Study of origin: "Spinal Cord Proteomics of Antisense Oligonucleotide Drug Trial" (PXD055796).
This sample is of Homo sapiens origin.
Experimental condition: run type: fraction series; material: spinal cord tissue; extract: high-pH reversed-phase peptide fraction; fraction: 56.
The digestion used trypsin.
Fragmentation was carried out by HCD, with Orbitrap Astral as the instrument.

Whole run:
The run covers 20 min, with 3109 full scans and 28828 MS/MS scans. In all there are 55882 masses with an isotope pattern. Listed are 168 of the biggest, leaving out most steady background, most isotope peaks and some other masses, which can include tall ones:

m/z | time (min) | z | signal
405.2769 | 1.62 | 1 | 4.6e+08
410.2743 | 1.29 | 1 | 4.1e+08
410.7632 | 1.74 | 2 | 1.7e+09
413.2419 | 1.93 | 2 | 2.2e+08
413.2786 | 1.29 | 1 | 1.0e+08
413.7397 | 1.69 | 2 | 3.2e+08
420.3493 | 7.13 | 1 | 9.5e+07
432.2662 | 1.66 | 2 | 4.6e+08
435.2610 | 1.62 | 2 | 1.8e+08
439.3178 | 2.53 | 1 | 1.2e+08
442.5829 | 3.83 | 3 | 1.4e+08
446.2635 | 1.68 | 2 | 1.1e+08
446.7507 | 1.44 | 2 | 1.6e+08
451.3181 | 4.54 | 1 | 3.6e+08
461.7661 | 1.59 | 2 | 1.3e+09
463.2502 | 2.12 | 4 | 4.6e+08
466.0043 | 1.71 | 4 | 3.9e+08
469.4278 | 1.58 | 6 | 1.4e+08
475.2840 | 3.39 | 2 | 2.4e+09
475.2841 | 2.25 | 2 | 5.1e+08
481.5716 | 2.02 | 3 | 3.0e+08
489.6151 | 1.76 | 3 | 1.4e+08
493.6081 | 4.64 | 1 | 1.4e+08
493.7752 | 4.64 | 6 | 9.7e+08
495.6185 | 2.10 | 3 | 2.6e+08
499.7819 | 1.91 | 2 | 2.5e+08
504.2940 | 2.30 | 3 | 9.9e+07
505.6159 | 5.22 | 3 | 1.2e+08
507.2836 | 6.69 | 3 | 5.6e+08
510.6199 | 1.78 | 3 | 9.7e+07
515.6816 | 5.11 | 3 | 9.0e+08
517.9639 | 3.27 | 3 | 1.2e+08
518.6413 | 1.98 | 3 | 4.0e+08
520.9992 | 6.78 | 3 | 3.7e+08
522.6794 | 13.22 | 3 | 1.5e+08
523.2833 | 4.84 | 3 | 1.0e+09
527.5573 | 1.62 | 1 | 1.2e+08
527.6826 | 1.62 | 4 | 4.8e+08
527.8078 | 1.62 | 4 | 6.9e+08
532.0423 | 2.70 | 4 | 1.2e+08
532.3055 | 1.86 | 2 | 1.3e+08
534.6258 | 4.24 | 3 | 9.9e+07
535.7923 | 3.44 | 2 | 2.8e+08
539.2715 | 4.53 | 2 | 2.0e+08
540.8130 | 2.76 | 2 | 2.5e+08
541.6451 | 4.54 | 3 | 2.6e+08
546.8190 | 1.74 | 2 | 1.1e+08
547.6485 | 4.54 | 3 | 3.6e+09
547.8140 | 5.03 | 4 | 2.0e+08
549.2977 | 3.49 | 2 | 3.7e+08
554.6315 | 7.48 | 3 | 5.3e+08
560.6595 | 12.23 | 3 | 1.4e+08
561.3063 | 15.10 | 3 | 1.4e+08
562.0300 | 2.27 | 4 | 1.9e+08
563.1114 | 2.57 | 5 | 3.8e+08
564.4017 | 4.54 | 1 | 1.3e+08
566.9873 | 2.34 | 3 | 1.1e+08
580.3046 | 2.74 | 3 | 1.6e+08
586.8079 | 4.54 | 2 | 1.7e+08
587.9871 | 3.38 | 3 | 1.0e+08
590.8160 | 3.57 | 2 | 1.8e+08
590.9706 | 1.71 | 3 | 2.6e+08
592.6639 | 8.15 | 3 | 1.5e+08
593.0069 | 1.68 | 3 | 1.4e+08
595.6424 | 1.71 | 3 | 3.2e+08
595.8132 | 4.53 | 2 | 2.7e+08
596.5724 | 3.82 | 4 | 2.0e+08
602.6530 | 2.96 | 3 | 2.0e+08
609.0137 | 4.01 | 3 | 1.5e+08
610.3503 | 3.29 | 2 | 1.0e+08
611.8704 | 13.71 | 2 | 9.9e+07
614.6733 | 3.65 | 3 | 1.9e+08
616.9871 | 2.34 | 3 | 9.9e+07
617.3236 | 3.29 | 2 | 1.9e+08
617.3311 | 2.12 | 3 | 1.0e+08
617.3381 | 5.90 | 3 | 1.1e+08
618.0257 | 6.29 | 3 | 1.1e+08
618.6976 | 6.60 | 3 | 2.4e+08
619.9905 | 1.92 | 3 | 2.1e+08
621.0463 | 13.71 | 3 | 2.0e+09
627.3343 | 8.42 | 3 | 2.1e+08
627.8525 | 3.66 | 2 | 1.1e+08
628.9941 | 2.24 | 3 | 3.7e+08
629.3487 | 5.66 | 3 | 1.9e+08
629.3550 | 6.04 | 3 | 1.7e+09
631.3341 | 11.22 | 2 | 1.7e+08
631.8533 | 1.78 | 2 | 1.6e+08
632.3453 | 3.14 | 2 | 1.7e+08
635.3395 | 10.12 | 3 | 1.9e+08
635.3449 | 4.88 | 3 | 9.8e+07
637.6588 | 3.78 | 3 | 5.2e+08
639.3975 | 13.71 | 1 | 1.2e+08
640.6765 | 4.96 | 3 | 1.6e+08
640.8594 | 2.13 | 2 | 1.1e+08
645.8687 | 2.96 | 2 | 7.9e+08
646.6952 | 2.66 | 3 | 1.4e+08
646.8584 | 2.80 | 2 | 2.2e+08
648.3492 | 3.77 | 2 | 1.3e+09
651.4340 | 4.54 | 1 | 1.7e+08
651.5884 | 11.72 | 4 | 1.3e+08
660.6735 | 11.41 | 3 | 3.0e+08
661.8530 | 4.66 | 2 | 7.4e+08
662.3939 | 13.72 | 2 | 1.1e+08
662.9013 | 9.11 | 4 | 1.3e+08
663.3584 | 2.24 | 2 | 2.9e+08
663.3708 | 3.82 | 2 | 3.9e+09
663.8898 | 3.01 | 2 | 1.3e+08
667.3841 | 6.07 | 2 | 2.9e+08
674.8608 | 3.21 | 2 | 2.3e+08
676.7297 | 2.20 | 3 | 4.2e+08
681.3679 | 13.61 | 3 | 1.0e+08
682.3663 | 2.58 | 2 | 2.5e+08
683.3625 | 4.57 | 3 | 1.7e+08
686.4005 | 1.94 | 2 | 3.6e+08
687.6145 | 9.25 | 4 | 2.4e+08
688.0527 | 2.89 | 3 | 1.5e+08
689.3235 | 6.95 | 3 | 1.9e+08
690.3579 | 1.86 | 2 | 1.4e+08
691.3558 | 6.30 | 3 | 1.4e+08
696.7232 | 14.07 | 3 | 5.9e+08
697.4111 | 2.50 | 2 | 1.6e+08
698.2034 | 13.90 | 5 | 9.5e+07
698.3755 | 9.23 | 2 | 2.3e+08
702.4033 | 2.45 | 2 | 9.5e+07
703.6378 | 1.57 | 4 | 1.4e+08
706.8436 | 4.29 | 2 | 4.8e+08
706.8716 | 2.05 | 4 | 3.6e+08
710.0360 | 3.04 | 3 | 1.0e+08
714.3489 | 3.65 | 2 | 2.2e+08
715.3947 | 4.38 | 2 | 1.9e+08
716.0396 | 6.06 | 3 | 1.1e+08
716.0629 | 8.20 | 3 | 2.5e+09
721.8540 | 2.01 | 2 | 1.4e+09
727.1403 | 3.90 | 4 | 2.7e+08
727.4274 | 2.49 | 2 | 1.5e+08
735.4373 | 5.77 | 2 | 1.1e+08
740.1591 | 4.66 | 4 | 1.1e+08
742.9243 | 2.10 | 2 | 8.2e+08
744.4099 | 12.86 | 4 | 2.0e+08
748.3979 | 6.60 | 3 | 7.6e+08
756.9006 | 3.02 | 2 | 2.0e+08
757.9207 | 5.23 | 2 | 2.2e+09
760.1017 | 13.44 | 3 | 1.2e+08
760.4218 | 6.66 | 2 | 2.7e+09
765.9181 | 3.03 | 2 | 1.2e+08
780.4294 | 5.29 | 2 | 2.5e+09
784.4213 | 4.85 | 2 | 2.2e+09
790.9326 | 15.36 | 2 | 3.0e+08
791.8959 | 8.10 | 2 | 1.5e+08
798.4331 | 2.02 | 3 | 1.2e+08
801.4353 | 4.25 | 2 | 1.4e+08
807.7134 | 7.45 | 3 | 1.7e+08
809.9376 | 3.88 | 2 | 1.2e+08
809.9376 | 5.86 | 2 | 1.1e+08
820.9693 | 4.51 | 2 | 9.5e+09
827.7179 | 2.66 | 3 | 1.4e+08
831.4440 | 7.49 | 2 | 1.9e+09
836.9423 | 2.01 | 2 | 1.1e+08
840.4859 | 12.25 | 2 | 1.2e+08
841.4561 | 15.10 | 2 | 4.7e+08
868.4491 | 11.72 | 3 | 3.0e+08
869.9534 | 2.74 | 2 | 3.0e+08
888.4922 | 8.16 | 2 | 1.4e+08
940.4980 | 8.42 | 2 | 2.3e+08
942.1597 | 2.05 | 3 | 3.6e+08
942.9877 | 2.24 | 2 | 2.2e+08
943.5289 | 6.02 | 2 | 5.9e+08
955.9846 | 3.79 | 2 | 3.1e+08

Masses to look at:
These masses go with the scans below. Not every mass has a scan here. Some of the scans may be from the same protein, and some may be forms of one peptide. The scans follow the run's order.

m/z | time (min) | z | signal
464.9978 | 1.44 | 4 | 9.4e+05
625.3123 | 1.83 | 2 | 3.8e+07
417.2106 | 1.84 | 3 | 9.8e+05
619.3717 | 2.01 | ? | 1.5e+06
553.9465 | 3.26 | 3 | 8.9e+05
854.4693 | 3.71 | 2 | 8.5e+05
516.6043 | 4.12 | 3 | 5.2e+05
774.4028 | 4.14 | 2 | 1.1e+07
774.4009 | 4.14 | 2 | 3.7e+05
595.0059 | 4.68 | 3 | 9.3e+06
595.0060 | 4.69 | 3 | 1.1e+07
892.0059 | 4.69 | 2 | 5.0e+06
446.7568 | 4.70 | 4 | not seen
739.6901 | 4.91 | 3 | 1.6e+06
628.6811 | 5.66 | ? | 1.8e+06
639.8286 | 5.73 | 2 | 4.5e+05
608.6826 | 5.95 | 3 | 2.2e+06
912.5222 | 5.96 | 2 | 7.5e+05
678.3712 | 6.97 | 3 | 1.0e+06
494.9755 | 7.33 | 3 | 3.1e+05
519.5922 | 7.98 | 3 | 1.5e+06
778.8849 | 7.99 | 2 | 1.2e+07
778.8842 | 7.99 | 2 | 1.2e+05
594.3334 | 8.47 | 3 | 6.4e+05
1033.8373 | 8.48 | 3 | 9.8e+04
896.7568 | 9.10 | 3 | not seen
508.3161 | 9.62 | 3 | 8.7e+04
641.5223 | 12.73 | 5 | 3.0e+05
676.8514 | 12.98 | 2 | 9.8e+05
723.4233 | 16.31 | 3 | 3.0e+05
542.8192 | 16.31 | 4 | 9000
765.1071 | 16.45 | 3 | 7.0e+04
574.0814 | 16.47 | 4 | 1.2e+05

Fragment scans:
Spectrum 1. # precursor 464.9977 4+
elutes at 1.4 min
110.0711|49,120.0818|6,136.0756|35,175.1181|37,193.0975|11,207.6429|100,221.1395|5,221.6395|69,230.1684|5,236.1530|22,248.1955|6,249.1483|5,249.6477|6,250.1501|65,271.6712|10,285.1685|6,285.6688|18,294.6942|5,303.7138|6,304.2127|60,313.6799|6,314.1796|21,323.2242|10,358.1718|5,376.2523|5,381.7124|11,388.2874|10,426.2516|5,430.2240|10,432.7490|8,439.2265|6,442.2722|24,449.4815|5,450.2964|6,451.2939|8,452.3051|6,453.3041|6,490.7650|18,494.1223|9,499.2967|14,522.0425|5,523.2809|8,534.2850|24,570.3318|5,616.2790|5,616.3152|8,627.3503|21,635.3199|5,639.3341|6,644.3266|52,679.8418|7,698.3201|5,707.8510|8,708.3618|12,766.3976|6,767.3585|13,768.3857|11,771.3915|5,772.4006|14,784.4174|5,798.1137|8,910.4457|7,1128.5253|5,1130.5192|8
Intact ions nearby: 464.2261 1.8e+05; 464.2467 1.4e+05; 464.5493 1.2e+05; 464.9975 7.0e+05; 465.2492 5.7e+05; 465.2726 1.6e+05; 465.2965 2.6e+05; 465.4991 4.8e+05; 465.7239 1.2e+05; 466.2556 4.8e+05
Fragment annotation: y1+ at 175.12, y2++ at 304.21, y4++ at 426.25, y5++ at 490.77, y6++ at 534.29, y8++ at 644.33, y9++ at 679.84, y10++ at 708.36, b1+ at 442.27, b1++ at 221.64, b2+ at 499.30, b2++ at 250.15, b3+ at 570.33, b3++ at 285.67, b4+ at 627.35, b4++ at 314.18, b6++ at 439.23, y8-H2O++ at 635.32, b5-H2O+ at 772.40, b6-H2O++ at 430.22, imm H at 110.07, imm Y at 136.08
Putative IDs:
1. (tmtpro)-HGAGYSEEDK(tmtpro)R | near certain
Protein: Guanine nucleotide-binding protein subunit alpha-11 (GNA11, P29992)

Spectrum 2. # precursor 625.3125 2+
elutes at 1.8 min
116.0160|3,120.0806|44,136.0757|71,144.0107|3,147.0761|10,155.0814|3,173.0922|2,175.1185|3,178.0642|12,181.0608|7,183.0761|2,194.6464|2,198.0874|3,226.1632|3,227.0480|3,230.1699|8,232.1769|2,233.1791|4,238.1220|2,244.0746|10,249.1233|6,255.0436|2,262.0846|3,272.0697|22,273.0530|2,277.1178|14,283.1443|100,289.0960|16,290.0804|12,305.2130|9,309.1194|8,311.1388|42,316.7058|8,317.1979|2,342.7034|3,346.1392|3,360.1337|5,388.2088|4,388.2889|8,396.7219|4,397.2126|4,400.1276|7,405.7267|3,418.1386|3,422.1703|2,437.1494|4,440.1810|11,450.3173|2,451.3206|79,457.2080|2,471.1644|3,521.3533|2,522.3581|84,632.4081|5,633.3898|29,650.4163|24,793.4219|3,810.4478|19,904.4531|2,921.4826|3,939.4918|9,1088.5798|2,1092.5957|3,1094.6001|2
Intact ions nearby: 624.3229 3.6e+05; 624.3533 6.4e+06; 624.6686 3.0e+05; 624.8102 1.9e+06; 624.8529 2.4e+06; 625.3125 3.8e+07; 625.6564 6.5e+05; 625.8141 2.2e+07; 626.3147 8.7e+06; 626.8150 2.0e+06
Fragment annotation: y1+ at 451.32, y2+ at 522.36, y3+ at 650.42, y4+ at 810.45, y4++ at 405.73, y5+ at 939.49, b2+ at 311.14, b3+ at 440.18, y3-H2O+ at 632.41, y3-NH3+ at 633.39, y4-NH3+ at 793.42, y4-NH3++ at 397.21, y5-H2O+ at 921.48, b3-H2O+ at 422.17, a2+ at 283.14, internal-FE-CO at 249.12, internal-EC(cam)-CO at 262.08, internal-EC(cam)-H2O at 272.07, internal-FE at 277.12, internal-C(cam)Q at 289.10, internal-EC(cam) at 290.08, internal-C(cam)QA at 360.13, internal-EC(cam)Q-H2O at 400.13, internal-EC(cam)Q at 418.14, internal-FEC(cam) at 437.15, imm F at 120.08, imm Y at 136.08, tag ion at 305.21
Putative IDs:
1. YFEC(cam)QAK(tmtpro) | near certain
Protein: Tubulin-folding cofactor B (TBCB, Q99426)

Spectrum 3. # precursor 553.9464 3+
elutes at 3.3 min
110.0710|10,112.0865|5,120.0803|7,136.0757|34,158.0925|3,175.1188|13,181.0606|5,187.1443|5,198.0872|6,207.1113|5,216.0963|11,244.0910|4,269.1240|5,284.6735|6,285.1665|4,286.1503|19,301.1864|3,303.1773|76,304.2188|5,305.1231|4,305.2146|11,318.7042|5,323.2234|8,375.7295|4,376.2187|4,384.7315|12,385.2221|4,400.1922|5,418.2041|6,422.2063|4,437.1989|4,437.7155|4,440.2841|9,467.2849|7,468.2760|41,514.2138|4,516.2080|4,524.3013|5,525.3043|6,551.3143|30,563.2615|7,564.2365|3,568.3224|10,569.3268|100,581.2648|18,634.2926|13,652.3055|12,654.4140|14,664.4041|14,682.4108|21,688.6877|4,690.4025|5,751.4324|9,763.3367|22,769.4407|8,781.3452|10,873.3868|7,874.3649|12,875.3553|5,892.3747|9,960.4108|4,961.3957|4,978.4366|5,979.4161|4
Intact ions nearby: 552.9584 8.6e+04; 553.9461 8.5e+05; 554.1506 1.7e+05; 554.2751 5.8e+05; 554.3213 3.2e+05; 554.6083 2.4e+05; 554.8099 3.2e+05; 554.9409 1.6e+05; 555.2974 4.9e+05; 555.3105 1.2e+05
Fragment annotation: none
Putative IDs: unassigned

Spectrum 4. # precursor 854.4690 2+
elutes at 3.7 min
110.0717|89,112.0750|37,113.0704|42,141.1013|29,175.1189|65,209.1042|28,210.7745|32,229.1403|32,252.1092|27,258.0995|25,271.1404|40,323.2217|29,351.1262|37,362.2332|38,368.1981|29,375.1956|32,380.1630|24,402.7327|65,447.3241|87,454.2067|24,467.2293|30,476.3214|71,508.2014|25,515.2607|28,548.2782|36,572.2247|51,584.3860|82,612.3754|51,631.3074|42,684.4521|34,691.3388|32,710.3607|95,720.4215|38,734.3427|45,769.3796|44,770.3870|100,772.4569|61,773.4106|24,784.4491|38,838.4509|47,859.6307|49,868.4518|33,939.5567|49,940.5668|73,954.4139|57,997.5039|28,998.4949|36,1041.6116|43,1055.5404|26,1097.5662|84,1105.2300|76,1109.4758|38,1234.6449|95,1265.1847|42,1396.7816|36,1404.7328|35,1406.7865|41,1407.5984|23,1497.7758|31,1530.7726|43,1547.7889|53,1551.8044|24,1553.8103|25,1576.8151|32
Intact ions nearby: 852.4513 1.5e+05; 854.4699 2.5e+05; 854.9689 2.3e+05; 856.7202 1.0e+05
Fragment annotation: y1+ at 175.12, y3+ at 375.20, y7+ at 769.38, y8+ at 868.45, y9+ at 997.50, b1+ at 362.23, b3+ at 612.38, b6+ at 939.56, a2+ at 447.32, a3+ at 584.39, imm H at 110.07
Putative IDs:
1. (tmtpro)-GIHVEVPPAEAER | near certain
Protein: Electron transfer flavoprotein subunit beta (ETFB, P38117)

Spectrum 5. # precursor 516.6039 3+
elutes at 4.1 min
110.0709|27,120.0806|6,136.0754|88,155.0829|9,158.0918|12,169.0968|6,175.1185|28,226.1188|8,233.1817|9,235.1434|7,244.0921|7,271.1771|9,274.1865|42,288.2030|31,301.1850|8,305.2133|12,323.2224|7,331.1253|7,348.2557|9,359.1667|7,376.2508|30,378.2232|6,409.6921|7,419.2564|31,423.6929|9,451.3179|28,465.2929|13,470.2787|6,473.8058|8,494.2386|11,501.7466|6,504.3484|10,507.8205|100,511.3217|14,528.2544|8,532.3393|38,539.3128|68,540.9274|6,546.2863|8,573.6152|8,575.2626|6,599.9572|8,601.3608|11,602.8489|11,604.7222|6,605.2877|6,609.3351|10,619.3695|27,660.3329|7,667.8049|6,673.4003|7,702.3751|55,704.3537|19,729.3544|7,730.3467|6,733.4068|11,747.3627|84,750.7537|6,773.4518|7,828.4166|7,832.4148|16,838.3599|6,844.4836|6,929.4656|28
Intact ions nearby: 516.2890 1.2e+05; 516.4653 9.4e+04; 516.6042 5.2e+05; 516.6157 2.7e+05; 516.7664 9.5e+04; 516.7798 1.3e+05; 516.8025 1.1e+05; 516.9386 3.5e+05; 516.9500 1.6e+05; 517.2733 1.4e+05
Fragment annotation: y1+ at 175.12, y2+ at 288.20, y4+ at 546.29, y5+ at 660.33, y6+ at 747.36, b1+ at 376.25, b2+ at 539.31, b3+ at 702.38, y1-NH3+ at 158.09, y2-NH3+ at 271.18, y6-H2O+ at 729.35, y7-H2O+ at 828.42, a1+ at 348.26, a2+ at 511.32, internal-NE at 244.09, internal-SNE at 331.13, imm Y at 136.08, tag ion at 305.21
Putative IDs:
1. (tmtpro)-AYYVSNEELR | near certain
Protein: Elongation factor 1-gamma (EEF1G, P26641)

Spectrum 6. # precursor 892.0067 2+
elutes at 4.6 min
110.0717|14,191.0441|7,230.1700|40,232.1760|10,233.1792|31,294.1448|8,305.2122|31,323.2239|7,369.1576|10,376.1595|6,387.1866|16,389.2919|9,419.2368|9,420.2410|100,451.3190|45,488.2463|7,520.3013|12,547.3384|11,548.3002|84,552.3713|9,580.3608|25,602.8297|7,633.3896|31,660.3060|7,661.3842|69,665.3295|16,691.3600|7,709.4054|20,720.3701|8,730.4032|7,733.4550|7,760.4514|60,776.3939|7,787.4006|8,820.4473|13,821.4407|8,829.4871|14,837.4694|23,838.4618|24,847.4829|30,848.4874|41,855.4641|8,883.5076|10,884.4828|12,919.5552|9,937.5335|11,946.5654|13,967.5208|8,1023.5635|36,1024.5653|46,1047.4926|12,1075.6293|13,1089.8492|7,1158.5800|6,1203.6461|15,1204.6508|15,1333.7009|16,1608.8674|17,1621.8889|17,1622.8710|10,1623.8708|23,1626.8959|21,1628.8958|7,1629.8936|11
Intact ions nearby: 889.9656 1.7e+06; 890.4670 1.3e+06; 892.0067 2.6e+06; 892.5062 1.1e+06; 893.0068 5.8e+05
Fragment annotation: y1+ at 451.32, y2+ at 580.36, y3+ at 709.41, y4+ at 837.47, y6+ at 1023.56, b1+ at 420.24, b2+ at 548.30, b3+ at 661.38, b4+ at 760.45, b5+ at 847.48, b8+ at 1203.65, a2+ at 520.30, a3+ at 633.39, tag ion at 305.21, y6+ isotope at 1024.57, b8+ isotope at 1204.65
Putative IDs:
1. (tmtpro)-DQIVSVQEEK(tmtpro) | near certain
Protein: Shootin-1 (SHTN1, A0MZ66)

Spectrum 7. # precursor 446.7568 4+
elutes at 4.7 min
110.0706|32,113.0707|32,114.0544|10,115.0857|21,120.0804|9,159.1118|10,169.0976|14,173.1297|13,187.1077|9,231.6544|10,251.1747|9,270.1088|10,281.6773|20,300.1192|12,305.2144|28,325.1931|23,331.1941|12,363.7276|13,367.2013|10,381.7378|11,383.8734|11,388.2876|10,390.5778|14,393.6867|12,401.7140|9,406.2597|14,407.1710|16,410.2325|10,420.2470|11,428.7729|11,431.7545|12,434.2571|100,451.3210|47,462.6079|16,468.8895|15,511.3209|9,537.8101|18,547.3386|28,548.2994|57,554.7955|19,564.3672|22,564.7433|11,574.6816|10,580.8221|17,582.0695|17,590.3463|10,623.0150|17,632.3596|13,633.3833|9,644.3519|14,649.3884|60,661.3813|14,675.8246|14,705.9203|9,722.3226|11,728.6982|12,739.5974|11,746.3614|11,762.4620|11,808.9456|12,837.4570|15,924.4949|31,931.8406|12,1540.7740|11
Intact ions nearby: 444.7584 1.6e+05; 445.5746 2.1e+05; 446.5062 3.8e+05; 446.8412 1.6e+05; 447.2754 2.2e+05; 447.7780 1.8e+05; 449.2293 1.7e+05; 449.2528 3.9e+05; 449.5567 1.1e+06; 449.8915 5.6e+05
Fragment annotation: y1+ at 451.32, y4+ at 837.46, b1+ at 420.25, b2+ at 548.30, b3+ at 661.38, y2-H2O++ at 281.68, y4-H2O++ at 410.23, b3-NH3+ at 644.35, a3+ at 633.38, tag ion at 305.21
Putative IDs:
1. (tmtpro)-DQIVSVQEEK(tmtpro) as its M+1 isotope | near certain
Protein: Shootin-1 (SHTN1, A0MZ66)

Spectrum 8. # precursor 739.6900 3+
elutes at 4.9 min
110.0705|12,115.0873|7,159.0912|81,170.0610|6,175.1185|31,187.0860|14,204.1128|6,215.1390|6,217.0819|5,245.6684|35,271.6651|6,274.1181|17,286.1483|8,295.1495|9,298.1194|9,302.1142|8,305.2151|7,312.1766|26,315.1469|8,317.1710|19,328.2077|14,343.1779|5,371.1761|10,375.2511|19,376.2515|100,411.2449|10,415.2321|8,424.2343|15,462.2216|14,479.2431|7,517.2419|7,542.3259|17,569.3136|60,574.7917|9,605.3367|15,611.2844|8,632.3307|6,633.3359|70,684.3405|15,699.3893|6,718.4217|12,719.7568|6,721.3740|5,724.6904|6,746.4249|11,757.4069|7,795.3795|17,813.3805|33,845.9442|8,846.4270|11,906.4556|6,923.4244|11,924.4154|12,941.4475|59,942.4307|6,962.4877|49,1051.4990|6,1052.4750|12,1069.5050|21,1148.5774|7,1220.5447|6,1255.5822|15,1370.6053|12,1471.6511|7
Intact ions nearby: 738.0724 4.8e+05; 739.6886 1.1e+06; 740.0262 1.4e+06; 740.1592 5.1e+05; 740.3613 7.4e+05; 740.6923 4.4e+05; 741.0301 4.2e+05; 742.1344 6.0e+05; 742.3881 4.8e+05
Fragment annotation: y1+ at 175.12, y2+ at 312.18, y3+ at 411.24, y5+ at 569.31, y6+ at 684.34, y7+ at 813.38, y8+ at 941.45, y9+ at 1069.51, y10+ at 1255.58, y11+ at 1370.61, y12+ at 1471.65, b1+ at 376.25, b3+ at 633.34, b4+ at 746.42, b6+ at 962.49, b7+ at 1148.58, y2-NH3+ at 295.15, y7-H2O+ at 795.38, y8-H2O+ at 923.42, y8-NH3+ at 924.42, y8-H2O++ at 462.22, y9-H2O+ at 1051.50, y9-NH3+ at 1052.48, a3+ at 605.34, a4+ at 718.42, internal-IT at 215.14, internal-TD at 217.08, internal-DW-CO at 274.12, internal-DW at 302.11, internal-WQ at 315.15, internal-PC(cam)I at 371.18, imm H at 110.07, imm W at 159.09, tag ion at 305.22
Putative IDs:
1. (tmtpro)-APC(cam)ITDWQQEDGTVHR | near certain
Protein: Interleukin-6 receptor subunit beta (IL6ST, P40189)

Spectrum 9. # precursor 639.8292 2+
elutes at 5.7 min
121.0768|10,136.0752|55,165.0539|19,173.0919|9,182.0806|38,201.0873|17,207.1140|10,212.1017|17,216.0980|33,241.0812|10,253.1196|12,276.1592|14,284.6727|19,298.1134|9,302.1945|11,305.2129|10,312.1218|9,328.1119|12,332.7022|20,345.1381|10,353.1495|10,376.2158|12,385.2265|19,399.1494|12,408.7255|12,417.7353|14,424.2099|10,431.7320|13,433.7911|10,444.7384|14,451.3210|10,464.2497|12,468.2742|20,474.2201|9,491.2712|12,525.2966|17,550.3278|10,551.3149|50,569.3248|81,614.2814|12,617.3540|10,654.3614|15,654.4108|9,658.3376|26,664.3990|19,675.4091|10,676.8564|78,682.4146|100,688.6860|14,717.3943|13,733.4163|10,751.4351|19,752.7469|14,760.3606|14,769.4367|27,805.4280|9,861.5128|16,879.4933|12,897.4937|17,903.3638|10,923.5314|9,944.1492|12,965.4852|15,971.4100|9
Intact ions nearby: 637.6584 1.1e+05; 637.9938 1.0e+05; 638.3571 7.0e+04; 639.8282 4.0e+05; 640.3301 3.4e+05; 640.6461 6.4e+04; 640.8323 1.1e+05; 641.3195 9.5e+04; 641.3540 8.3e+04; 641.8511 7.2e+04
Fragment annotation: y1+ at 182.08, y2+ at 253.12, b1+ at 468.27, b2+ at 569.32, b3+ at 682.41, b4+ at 769.44, b5+ at 897.49, b2-H2O+ at 551.31, b3-H2O+ at 664.40, b4-H2O+ at 751.44, b5-H2O+ at 879.49, a3+ at 654.41, internal-SQE at 345.14, imm Y at 136.08, tag ion at 305.21
Putative IDs:
1. (tmtpro)-YTISQEAY | near certain
Protein: Tubulin-folding cofactor B (TBCB, Q99426)

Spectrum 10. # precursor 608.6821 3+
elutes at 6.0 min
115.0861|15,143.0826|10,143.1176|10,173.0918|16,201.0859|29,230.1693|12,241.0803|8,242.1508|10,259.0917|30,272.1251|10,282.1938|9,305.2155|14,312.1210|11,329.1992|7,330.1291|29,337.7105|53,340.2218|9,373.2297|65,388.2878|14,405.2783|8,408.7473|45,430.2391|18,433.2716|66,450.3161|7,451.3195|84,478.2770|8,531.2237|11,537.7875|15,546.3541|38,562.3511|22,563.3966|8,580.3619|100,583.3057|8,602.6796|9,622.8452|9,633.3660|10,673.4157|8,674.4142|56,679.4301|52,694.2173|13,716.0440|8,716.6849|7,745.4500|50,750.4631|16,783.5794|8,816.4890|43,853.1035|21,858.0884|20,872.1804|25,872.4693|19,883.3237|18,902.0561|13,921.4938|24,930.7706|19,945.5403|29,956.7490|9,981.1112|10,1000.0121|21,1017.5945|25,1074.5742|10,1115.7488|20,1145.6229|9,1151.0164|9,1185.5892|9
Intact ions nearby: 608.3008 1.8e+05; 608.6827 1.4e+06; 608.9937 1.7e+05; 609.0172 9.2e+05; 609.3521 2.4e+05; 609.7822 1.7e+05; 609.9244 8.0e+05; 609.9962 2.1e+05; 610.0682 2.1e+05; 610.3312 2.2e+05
Fragment annotation: y1+ at 451.32, y2+ at 580.36, y3+ at 679.43, y3++ at 340.22, y4+ at 750.46, b1+ at 433.27, b2+ at 546.35, b3+ at 674.41, b4+ at 745.45, b5+ at 816.49, b6+ at 945.54, b7+ at 1074.57, b8+ at 1145.62, y2-H2O+ at 562.35, a1+ at 405.28, parent-H2O+++ at 602.68, internal-AA-CO at 115.09, internal-AA at 143.08, internal-AE-CO at 173.09, internal-AE at 201.09, internal-EE-H2O at 241.08, internal-LQ at 242.15, internal-EE at 259.09, internal-AAE at 272.13, internal-AEE-H2O at 312.12, internal-AEE at 330.13, tag ion at 305.22
Putative IDs:
1. (tmtpro)-QLQAAEEAVEK(tmtpro) | near certain
Protein: FYVE and coiled-coil domain-containing protein 1 (FYCO1, Q9BQS8)

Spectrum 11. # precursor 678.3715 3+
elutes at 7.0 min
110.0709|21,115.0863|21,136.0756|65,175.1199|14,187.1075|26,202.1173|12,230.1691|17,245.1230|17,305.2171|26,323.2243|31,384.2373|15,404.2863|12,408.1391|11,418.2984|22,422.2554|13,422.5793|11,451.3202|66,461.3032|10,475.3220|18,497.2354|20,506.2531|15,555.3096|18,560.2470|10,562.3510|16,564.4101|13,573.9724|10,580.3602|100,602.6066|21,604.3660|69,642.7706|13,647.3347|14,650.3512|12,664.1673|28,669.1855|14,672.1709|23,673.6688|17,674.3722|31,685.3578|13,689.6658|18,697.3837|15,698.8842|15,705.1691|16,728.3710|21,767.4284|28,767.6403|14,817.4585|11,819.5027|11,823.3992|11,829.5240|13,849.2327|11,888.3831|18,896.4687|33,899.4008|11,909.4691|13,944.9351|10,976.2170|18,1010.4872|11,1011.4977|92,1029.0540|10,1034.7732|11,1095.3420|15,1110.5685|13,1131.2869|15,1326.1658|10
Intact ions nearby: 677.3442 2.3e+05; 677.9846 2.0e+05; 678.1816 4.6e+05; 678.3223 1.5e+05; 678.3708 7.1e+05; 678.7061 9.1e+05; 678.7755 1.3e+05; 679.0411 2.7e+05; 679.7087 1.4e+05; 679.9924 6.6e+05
Fragment annotation: y1+ at 451.32, y2+ at 580.36, b1+ at 418.30, b2+ at 475.32, b3+ at 604.37, b4+ at 767.43, b5+ at 896.47, b6+ at 1011.50, b7+ at 1110.57, y2-H2O+ at 562.35, internal-YED at 408.14, imm Y at 136.08, tag ion at 305.22
Putative IDs:
1. (tmtpro)-LGEYEDVSRVEK(tmtpro) as its M+1 isotope | very likely
Protein: Tubulin-folding cofactor B (TBCB, Q99426)

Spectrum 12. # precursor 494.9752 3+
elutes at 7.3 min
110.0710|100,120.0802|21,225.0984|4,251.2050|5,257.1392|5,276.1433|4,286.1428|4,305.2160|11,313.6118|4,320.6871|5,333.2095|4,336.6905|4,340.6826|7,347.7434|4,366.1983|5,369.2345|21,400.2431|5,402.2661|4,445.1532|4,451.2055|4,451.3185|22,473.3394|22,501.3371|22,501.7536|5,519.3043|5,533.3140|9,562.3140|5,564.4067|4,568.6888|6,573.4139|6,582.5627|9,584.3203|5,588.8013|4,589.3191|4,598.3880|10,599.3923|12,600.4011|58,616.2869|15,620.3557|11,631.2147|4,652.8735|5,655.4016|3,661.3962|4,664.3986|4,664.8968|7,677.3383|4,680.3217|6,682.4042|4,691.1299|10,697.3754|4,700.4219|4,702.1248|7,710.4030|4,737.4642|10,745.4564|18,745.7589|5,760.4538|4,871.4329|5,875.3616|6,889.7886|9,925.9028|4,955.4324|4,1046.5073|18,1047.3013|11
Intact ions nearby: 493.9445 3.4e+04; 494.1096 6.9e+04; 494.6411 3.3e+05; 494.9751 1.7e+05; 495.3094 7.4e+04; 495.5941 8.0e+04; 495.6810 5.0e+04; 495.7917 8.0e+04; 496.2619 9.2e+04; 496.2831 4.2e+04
Fragment annotation: none
Putative IDs: unassigned

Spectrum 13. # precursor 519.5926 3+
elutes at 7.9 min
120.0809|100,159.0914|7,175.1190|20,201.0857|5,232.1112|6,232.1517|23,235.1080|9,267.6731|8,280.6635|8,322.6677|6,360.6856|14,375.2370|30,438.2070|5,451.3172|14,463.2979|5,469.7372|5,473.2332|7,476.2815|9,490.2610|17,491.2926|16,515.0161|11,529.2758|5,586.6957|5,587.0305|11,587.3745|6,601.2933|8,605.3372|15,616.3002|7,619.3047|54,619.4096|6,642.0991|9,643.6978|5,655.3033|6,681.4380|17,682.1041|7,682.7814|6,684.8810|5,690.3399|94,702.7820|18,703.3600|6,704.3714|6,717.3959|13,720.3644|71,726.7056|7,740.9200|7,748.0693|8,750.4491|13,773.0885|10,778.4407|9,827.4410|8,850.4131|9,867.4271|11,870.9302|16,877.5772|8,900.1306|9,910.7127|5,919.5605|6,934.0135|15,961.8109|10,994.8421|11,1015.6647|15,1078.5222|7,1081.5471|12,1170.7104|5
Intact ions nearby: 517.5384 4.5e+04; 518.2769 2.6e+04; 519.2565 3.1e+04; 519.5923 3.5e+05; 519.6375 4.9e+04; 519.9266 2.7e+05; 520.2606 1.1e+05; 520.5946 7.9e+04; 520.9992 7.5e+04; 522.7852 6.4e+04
Fragment annotation: y1+ at 175.12, y3+ at 375.24, y4+ at 490.26, y5+ at 619.30, y6+ at 690.34, b1+ at 491.29, b2+ at 605.34, b3+ at 720.36, b4+ at 867.43, y4-NH3+ at 473.23, y5-H2O+ at 601.29, b4-NH3+ at 850.41, a1+ at 463.30, internal-AE at 201.09, imm F at 120.08, imm W at 159.09
Putative IDs:
1. (tmtpro)-WNDFAEDSLR | near certain
Protein: Dynamin-like GTPase OPA1, mitochondrial (OPA1, O60313)

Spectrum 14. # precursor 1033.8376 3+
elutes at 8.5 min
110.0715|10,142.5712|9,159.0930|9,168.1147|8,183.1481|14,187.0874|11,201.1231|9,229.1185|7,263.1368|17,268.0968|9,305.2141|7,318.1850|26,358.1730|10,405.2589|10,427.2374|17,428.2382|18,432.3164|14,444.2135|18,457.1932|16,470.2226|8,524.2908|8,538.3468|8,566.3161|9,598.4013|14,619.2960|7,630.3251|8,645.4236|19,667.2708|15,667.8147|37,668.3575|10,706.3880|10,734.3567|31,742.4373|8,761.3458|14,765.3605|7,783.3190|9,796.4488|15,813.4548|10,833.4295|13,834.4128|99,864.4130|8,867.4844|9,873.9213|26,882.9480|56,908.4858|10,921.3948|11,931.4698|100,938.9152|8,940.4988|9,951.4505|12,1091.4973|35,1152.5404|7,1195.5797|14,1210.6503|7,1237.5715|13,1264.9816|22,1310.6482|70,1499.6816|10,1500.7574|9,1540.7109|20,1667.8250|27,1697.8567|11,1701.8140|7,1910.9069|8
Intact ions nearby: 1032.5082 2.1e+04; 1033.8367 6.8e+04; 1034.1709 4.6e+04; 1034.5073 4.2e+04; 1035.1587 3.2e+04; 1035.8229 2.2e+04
Fragment annotation: y2+ at 538.35, y6+ at 940.50, y9+ at 1310.65, y12+ at 1667.83, y12++ at 834.41, y13++ at 882.95, y14++ at 931.47, b8+ at 1237.57, b8++ at 619.30, b9++ at 667.81, y3-H2O++ at 318.19, y8-H2O+ at 1195.58, y13-H2O++ at 873.92, b7-NH3+ at 1091.50, a3+ at 566.32, internal-PPY at 358.17, imm W at 159.09, tag ion at 305.21
Putative IDs:
1. (tmtpro)-DSSGN(deam)WREPPPPYPC(cam)IETGDSK(tmtpro) as its M+1 isotope | long shot
Protein: Protein N-terminal glutamine amidohydrolase (NTAQ1, Q96HA8), if the peptide is right

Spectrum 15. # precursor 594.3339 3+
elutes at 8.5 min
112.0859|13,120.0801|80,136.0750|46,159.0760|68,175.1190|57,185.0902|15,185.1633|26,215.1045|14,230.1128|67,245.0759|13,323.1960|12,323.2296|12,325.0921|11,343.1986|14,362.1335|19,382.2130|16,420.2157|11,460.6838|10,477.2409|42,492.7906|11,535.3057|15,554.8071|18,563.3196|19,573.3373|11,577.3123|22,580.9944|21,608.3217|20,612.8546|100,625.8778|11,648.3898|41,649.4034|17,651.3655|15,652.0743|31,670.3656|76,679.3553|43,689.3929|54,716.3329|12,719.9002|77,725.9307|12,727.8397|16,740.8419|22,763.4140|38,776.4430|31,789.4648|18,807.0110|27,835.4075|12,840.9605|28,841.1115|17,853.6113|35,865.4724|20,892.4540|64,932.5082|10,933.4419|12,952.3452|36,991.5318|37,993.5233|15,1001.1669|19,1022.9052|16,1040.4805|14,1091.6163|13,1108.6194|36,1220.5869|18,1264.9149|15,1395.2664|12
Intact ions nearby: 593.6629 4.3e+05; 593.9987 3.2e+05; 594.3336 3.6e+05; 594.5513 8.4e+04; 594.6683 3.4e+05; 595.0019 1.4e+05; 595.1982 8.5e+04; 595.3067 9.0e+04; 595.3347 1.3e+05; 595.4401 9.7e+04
Fragment annotation: y1+ at 175.12, y4+ at 420.22, y5+ at 477.24, y7+ at 689.39, b2+ at 535.31, b3+ at 648.39, b4+ at 763.41, b5+ at 892.45, b6+ at 991.53, imm R-NH3 at 112.09
Putative IDs:
1. (tmtpro)-TEIDEVVLVGGSTR as its M+2 isotope | near certain
Protein: Heat shock 70 kDa protein 13 (HSPA13, P48723)

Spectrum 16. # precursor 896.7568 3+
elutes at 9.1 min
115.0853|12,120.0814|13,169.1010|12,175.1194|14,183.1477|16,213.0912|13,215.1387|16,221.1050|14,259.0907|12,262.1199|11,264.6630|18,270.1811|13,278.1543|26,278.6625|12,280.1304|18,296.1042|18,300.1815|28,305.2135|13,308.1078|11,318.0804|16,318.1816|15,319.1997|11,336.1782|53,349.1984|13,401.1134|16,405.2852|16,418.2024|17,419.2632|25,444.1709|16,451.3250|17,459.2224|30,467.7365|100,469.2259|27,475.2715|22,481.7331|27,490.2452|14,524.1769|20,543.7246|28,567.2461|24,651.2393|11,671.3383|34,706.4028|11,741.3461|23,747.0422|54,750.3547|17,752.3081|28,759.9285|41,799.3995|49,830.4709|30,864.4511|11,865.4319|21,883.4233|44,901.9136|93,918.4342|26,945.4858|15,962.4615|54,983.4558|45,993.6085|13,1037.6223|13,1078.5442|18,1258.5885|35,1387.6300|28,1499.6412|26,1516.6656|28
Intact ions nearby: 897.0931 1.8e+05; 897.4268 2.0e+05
Fragment annotation: y1+ at 175.12, y3+ at 418.20, y7+ at 864.45, y10+ at 1258.59, y11+ at 1387.63, y12+ at 1516.67, b1+ at 419.26, b2++ at 278.66, b3+ at 671.34, b3++ at 336.18, b4+ at 799.40, b5+ at 962.46, b5++ at 481.73, y12-NH3+ at 1499.64, internal-AVF at 318.18, internal-PLEE at 469.23, internal-EC(cam)YA at 524.18, imm F at 120.08, tag ion at 305.21
Putative IDs:
1. (tmtpro)-NHDQYPLEEC(cam)YAVFISNER | near certain
Protein: Protein N-terminal glutamine amidohydrolase (NTAQ1, Q96HA8)

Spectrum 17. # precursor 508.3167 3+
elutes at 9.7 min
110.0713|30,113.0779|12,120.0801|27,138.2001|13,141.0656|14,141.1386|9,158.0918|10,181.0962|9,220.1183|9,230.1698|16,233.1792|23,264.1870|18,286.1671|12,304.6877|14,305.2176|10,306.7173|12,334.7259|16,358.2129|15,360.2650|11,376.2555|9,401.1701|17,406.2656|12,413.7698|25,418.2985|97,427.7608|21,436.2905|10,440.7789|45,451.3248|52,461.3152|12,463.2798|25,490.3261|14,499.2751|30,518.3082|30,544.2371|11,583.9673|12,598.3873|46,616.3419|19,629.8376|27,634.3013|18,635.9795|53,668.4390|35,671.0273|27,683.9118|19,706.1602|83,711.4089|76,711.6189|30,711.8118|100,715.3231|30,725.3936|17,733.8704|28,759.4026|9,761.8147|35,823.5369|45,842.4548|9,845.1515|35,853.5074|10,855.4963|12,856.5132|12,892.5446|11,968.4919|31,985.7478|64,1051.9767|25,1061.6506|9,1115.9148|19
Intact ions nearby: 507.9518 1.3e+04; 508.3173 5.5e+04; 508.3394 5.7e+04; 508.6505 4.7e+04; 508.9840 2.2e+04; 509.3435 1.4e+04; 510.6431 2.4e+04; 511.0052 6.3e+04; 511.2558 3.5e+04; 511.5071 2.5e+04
Fragment annotation: y1+ at 451.32, y2+ at 598.39, y4+ at 855.50, b1+ at 418.30, b3+ at 668.44, b3++ at 334.73, b4++ at 427.76, b5++ at 463.28, imm H at 110.07, imm F at 120.08
Putative IDs:
1. (tmtpro)-LHLWAFK(tmtpro) | very likely
Protein: FH1/FH2 domain-containing protein 3 (FHOD3, Q2V2M9)

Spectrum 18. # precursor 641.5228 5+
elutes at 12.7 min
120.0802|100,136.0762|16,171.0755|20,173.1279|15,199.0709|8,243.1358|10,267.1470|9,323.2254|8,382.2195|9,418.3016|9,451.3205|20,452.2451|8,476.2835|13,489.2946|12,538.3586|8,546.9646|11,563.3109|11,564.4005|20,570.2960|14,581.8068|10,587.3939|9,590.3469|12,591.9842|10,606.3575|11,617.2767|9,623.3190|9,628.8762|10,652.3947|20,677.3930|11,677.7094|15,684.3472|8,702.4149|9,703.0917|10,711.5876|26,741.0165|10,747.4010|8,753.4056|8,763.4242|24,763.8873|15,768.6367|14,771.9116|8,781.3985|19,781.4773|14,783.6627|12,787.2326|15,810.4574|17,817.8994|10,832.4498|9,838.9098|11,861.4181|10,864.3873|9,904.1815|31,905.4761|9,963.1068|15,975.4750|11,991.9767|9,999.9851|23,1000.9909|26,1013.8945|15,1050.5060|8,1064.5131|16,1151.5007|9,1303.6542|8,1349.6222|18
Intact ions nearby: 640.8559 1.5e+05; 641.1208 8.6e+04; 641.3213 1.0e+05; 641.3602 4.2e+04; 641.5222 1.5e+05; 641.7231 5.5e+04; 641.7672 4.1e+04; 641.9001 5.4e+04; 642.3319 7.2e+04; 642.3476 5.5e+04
Fragment annotation: y1+ at 451.32, y2+ at 538.36, y3+ at 652.39, b2+ at 476.28, b3+ at 563.31, b15++ at 999.99, b16++ at 1064.51, y4-NH3+ at 763.42, y4-NH3++ at 382.22, imm F at 120.08, imm Y at 136.08
Putative IDs:
1. (tmtpro)-GNSSESIEAIREYEEEFFQNSK(tmtpro) as its M+2 isotope | very likely
Protein: Dynamin-like GTPase OPA1, mitochondrial (OPA1, O60313)

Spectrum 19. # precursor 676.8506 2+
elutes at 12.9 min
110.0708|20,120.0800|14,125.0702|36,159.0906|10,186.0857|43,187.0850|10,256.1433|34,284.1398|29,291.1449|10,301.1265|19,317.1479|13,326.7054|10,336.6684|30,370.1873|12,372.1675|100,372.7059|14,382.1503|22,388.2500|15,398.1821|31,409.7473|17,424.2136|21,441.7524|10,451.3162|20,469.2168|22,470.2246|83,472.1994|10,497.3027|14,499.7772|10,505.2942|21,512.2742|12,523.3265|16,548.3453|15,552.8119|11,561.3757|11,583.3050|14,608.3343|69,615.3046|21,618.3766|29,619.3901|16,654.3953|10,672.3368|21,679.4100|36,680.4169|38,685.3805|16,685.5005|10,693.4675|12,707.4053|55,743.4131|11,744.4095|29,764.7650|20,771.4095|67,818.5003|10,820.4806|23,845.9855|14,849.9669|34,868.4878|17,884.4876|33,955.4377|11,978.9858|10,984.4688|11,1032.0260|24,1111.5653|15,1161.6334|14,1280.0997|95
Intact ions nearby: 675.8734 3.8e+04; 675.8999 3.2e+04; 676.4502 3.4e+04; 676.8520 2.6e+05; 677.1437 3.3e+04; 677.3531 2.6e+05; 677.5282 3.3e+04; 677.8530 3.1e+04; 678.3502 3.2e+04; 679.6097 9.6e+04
Fragment annotation: none
Putative IDs: none found

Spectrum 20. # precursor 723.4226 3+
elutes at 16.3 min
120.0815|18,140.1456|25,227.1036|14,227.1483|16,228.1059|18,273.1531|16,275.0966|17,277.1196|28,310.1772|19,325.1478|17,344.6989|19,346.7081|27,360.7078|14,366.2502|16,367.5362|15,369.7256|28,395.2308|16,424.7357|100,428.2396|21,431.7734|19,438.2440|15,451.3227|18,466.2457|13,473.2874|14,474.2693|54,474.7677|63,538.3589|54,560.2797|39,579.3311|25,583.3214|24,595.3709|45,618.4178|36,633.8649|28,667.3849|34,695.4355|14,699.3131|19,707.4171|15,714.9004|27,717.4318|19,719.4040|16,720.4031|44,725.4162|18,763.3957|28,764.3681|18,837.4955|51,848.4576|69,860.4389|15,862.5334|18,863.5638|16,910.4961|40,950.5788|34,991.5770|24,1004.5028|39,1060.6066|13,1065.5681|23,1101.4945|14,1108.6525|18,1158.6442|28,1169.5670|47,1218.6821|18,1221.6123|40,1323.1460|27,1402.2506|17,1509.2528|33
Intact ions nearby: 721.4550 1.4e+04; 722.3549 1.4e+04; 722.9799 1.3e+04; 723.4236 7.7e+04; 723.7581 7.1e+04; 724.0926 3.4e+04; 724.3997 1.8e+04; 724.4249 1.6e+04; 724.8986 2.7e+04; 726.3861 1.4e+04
Fragment annotation: y1+ at 451.32, y2+ at 538.36, y3+ at 595.37, y5+ at 837.50, y6+ at 950.58, y8+ at 1108.65, b4+ at 720.40, b5+ at 848.46, b7+ at 1060.61, b9+ at 1218.68, a3+ at 579.33, parent-H2O+++ at 717.43
Putative IDs:
1. (tmtpro)-AC(cam)ALQVLSAILEGSK(tmtpro) | near certain
Protein: HEAT repeat-containing protein 6 (HEATR6, Q6AI08)

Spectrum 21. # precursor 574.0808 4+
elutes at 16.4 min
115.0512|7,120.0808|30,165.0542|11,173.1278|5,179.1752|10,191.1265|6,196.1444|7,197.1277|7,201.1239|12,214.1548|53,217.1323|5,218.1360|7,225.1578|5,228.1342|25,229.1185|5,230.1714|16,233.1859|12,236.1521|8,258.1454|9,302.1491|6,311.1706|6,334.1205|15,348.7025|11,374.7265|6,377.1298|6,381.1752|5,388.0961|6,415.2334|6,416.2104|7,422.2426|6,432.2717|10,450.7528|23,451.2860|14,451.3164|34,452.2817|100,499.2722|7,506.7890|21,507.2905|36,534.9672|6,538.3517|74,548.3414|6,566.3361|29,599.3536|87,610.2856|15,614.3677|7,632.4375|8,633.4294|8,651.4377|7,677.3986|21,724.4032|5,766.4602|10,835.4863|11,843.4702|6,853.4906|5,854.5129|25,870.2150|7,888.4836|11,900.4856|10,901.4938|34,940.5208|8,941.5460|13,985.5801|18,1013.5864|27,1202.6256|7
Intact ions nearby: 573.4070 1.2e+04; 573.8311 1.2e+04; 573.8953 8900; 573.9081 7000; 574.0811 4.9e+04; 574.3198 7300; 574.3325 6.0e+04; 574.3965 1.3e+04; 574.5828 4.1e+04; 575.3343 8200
Fragment annotation: y1+ at 451.32, y2+ at 538.35, y3+ at 651.44, y4+ at 766.46, y5+ at 853.49, y6+ at 940.52, b1+ at 452.28, b2+ at 599.35, b4+ at 843.47, b5+ at 900.49, b6+ at 1013.59, y3-H2O+ at 633.43, y4-H2O++ at 374.73, y5-H2O+ at 835.49, a6+ at 985.58, internal-LS-CO at 173.13, internal-LS at 201.12, internal-VQ at 228.13, internal-DL at 229.12, internal-PFG at 302.15, internal-PFGL at 415.23, internal-QLSS at 416.21, imm F at 120.08
Putative IDs:
1. (tmtpro)-FFPFGLVQLSSDLSK(tmtpro) | near certain
Protein: Sialate O-acetylesterase (SIAE, Q9HAT2)

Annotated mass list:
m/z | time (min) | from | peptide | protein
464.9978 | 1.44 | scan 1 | (tmtpro)-HGAGYSEEDK(tmtpro)R | GNA11
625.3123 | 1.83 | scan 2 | YFEC(cam)QAK(tmtpro) | TBCB
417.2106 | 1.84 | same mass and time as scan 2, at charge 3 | YFEC(cam)QAK(tmtpro) | TBCB
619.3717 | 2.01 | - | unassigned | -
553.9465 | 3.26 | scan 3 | unassigned | -
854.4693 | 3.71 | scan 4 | (tmtpro)-GIHVEVPPAEAER | ETFB
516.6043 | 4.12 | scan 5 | (tmtpro)-AYYVSNEELR | EEF1G
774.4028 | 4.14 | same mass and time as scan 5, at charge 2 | (tmtpro)-AYYVSNEELR | EEF1G
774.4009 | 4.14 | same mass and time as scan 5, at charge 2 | (tmtpro)-AYYVSNEELR | EEF1G
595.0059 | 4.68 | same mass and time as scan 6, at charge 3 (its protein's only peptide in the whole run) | (tmtpro)-DQIVSVQEEK(tmtpro) | SHTN1 (rests on one peptide)
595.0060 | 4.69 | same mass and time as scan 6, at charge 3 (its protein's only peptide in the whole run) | (tmtpro)-DQIVSVQEEK(tmtpro) | SHTN1 (rests on one peptide)
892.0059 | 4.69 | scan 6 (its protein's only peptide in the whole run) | (tmtpro)-DQIVSVQEEK(tmtpro) | SHTN1 (rests on one peptide)
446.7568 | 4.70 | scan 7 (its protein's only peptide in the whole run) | (tmtpro)-DQIVSVQEEK(tmtpro) as its M+1 isotope | SHTN1 (rests on one peptide)
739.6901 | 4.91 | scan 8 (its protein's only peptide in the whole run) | (tmtpro)-APC(cam)ITDWQQEDGTVHR | IL6ST (rests on one peptide)
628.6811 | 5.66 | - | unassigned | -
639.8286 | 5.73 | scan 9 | (tmtpro)-YTISQEAY | TBCB
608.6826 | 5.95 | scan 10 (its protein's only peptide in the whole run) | (tmtpro)-QLQAAEEAVEK(tmtpro) | FYCO1 (rests on one peptide)
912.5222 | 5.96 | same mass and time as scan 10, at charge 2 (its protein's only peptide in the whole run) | (tmtpro)-QLQAAEEAVEK(tmtpro) | FYCO1 (rests on one peptide)
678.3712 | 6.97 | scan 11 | (tmtpro)-LGEYEDVSRVEK(tmtpro) as its M+1 isotope | TBCB
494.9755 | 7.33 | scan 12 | unassigned | -
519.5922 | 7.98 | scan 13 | (tmtpro)-WNDFAEDSLR | OPA1
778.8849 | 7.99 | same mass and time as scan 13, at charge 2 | (tmtpro)-WNDFAEDSLR | OPA1
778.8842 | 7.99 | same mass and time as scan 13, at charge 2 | (tmtpro)-WNDFAEDSLR | OPA1
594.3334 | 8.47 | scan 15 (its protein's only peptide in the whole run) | (tmtpro)-TEIDEVVLVGGSTR as its M+2 isotope | HSPA13 (rests on one peptide)
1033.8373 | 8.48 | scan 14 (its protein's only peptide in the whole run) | (tmtpro)-DSSGN(deam)WREPPPPYPC(cam)IETGDSK(tmtpro) as its M+1 isotope (only a guess) | NTAQ1, if the peptide is right (rests on one peptide)
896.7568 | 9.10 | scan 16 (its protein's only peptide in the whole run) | (tmtpro)-NHDQYPLEEC(cam)YAVFISNER | NTAQ1 (rests on one peptide)
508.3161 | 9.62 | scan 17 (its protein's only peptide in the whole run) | (tmtpro)-LHLWAFK(tmtpro) | FHOD3 (rests on one peptide)
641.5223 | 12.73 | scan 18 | (tmtpro)-GNSSESIEAIREYEEEFFQNSK(tmtpro) as its M+2 isotope | OPA1
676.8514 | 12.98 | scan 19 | unassigned | -
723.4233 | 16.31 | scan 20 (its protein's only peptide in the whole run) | (tmtpro)-AC(cam)ALQVLSAILEGSK(tmtpro) | HEATR6 (rests on one peptide)
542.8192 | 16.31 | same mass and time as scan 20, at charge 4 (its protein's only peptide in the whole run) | (tmtpro)-AC(cam)ALQVLSAILEGSK(tmtpro) | HEATR6 (rests on one peptide)
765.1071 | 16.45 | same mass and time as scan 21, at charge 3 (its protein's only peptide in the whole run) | (tmtpro)-FFPFGLVQLSSDLSK(tmtpro) | SIAE (rests on one peptide)
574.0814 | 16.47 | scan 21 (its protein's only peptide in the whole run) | (tmtpro)-FFPFGLVQLSSDLSK(tmtpro) | SIAE (rests on one peptide)

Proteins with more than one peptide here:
- Scans 2, 9 and 11: 3 peptides of Tubulin-folding cofactor B (TBCB, Q99426). These scans cover residues 95-114 and 213-219 of its 244 residues.
- Scans 13 and 18: 2 peptides of Dynamin-like GTPase OPA1, mitochondrial (OPA1, O60313). These scans cover residues 506-527 and 714-723 of its 960 residues.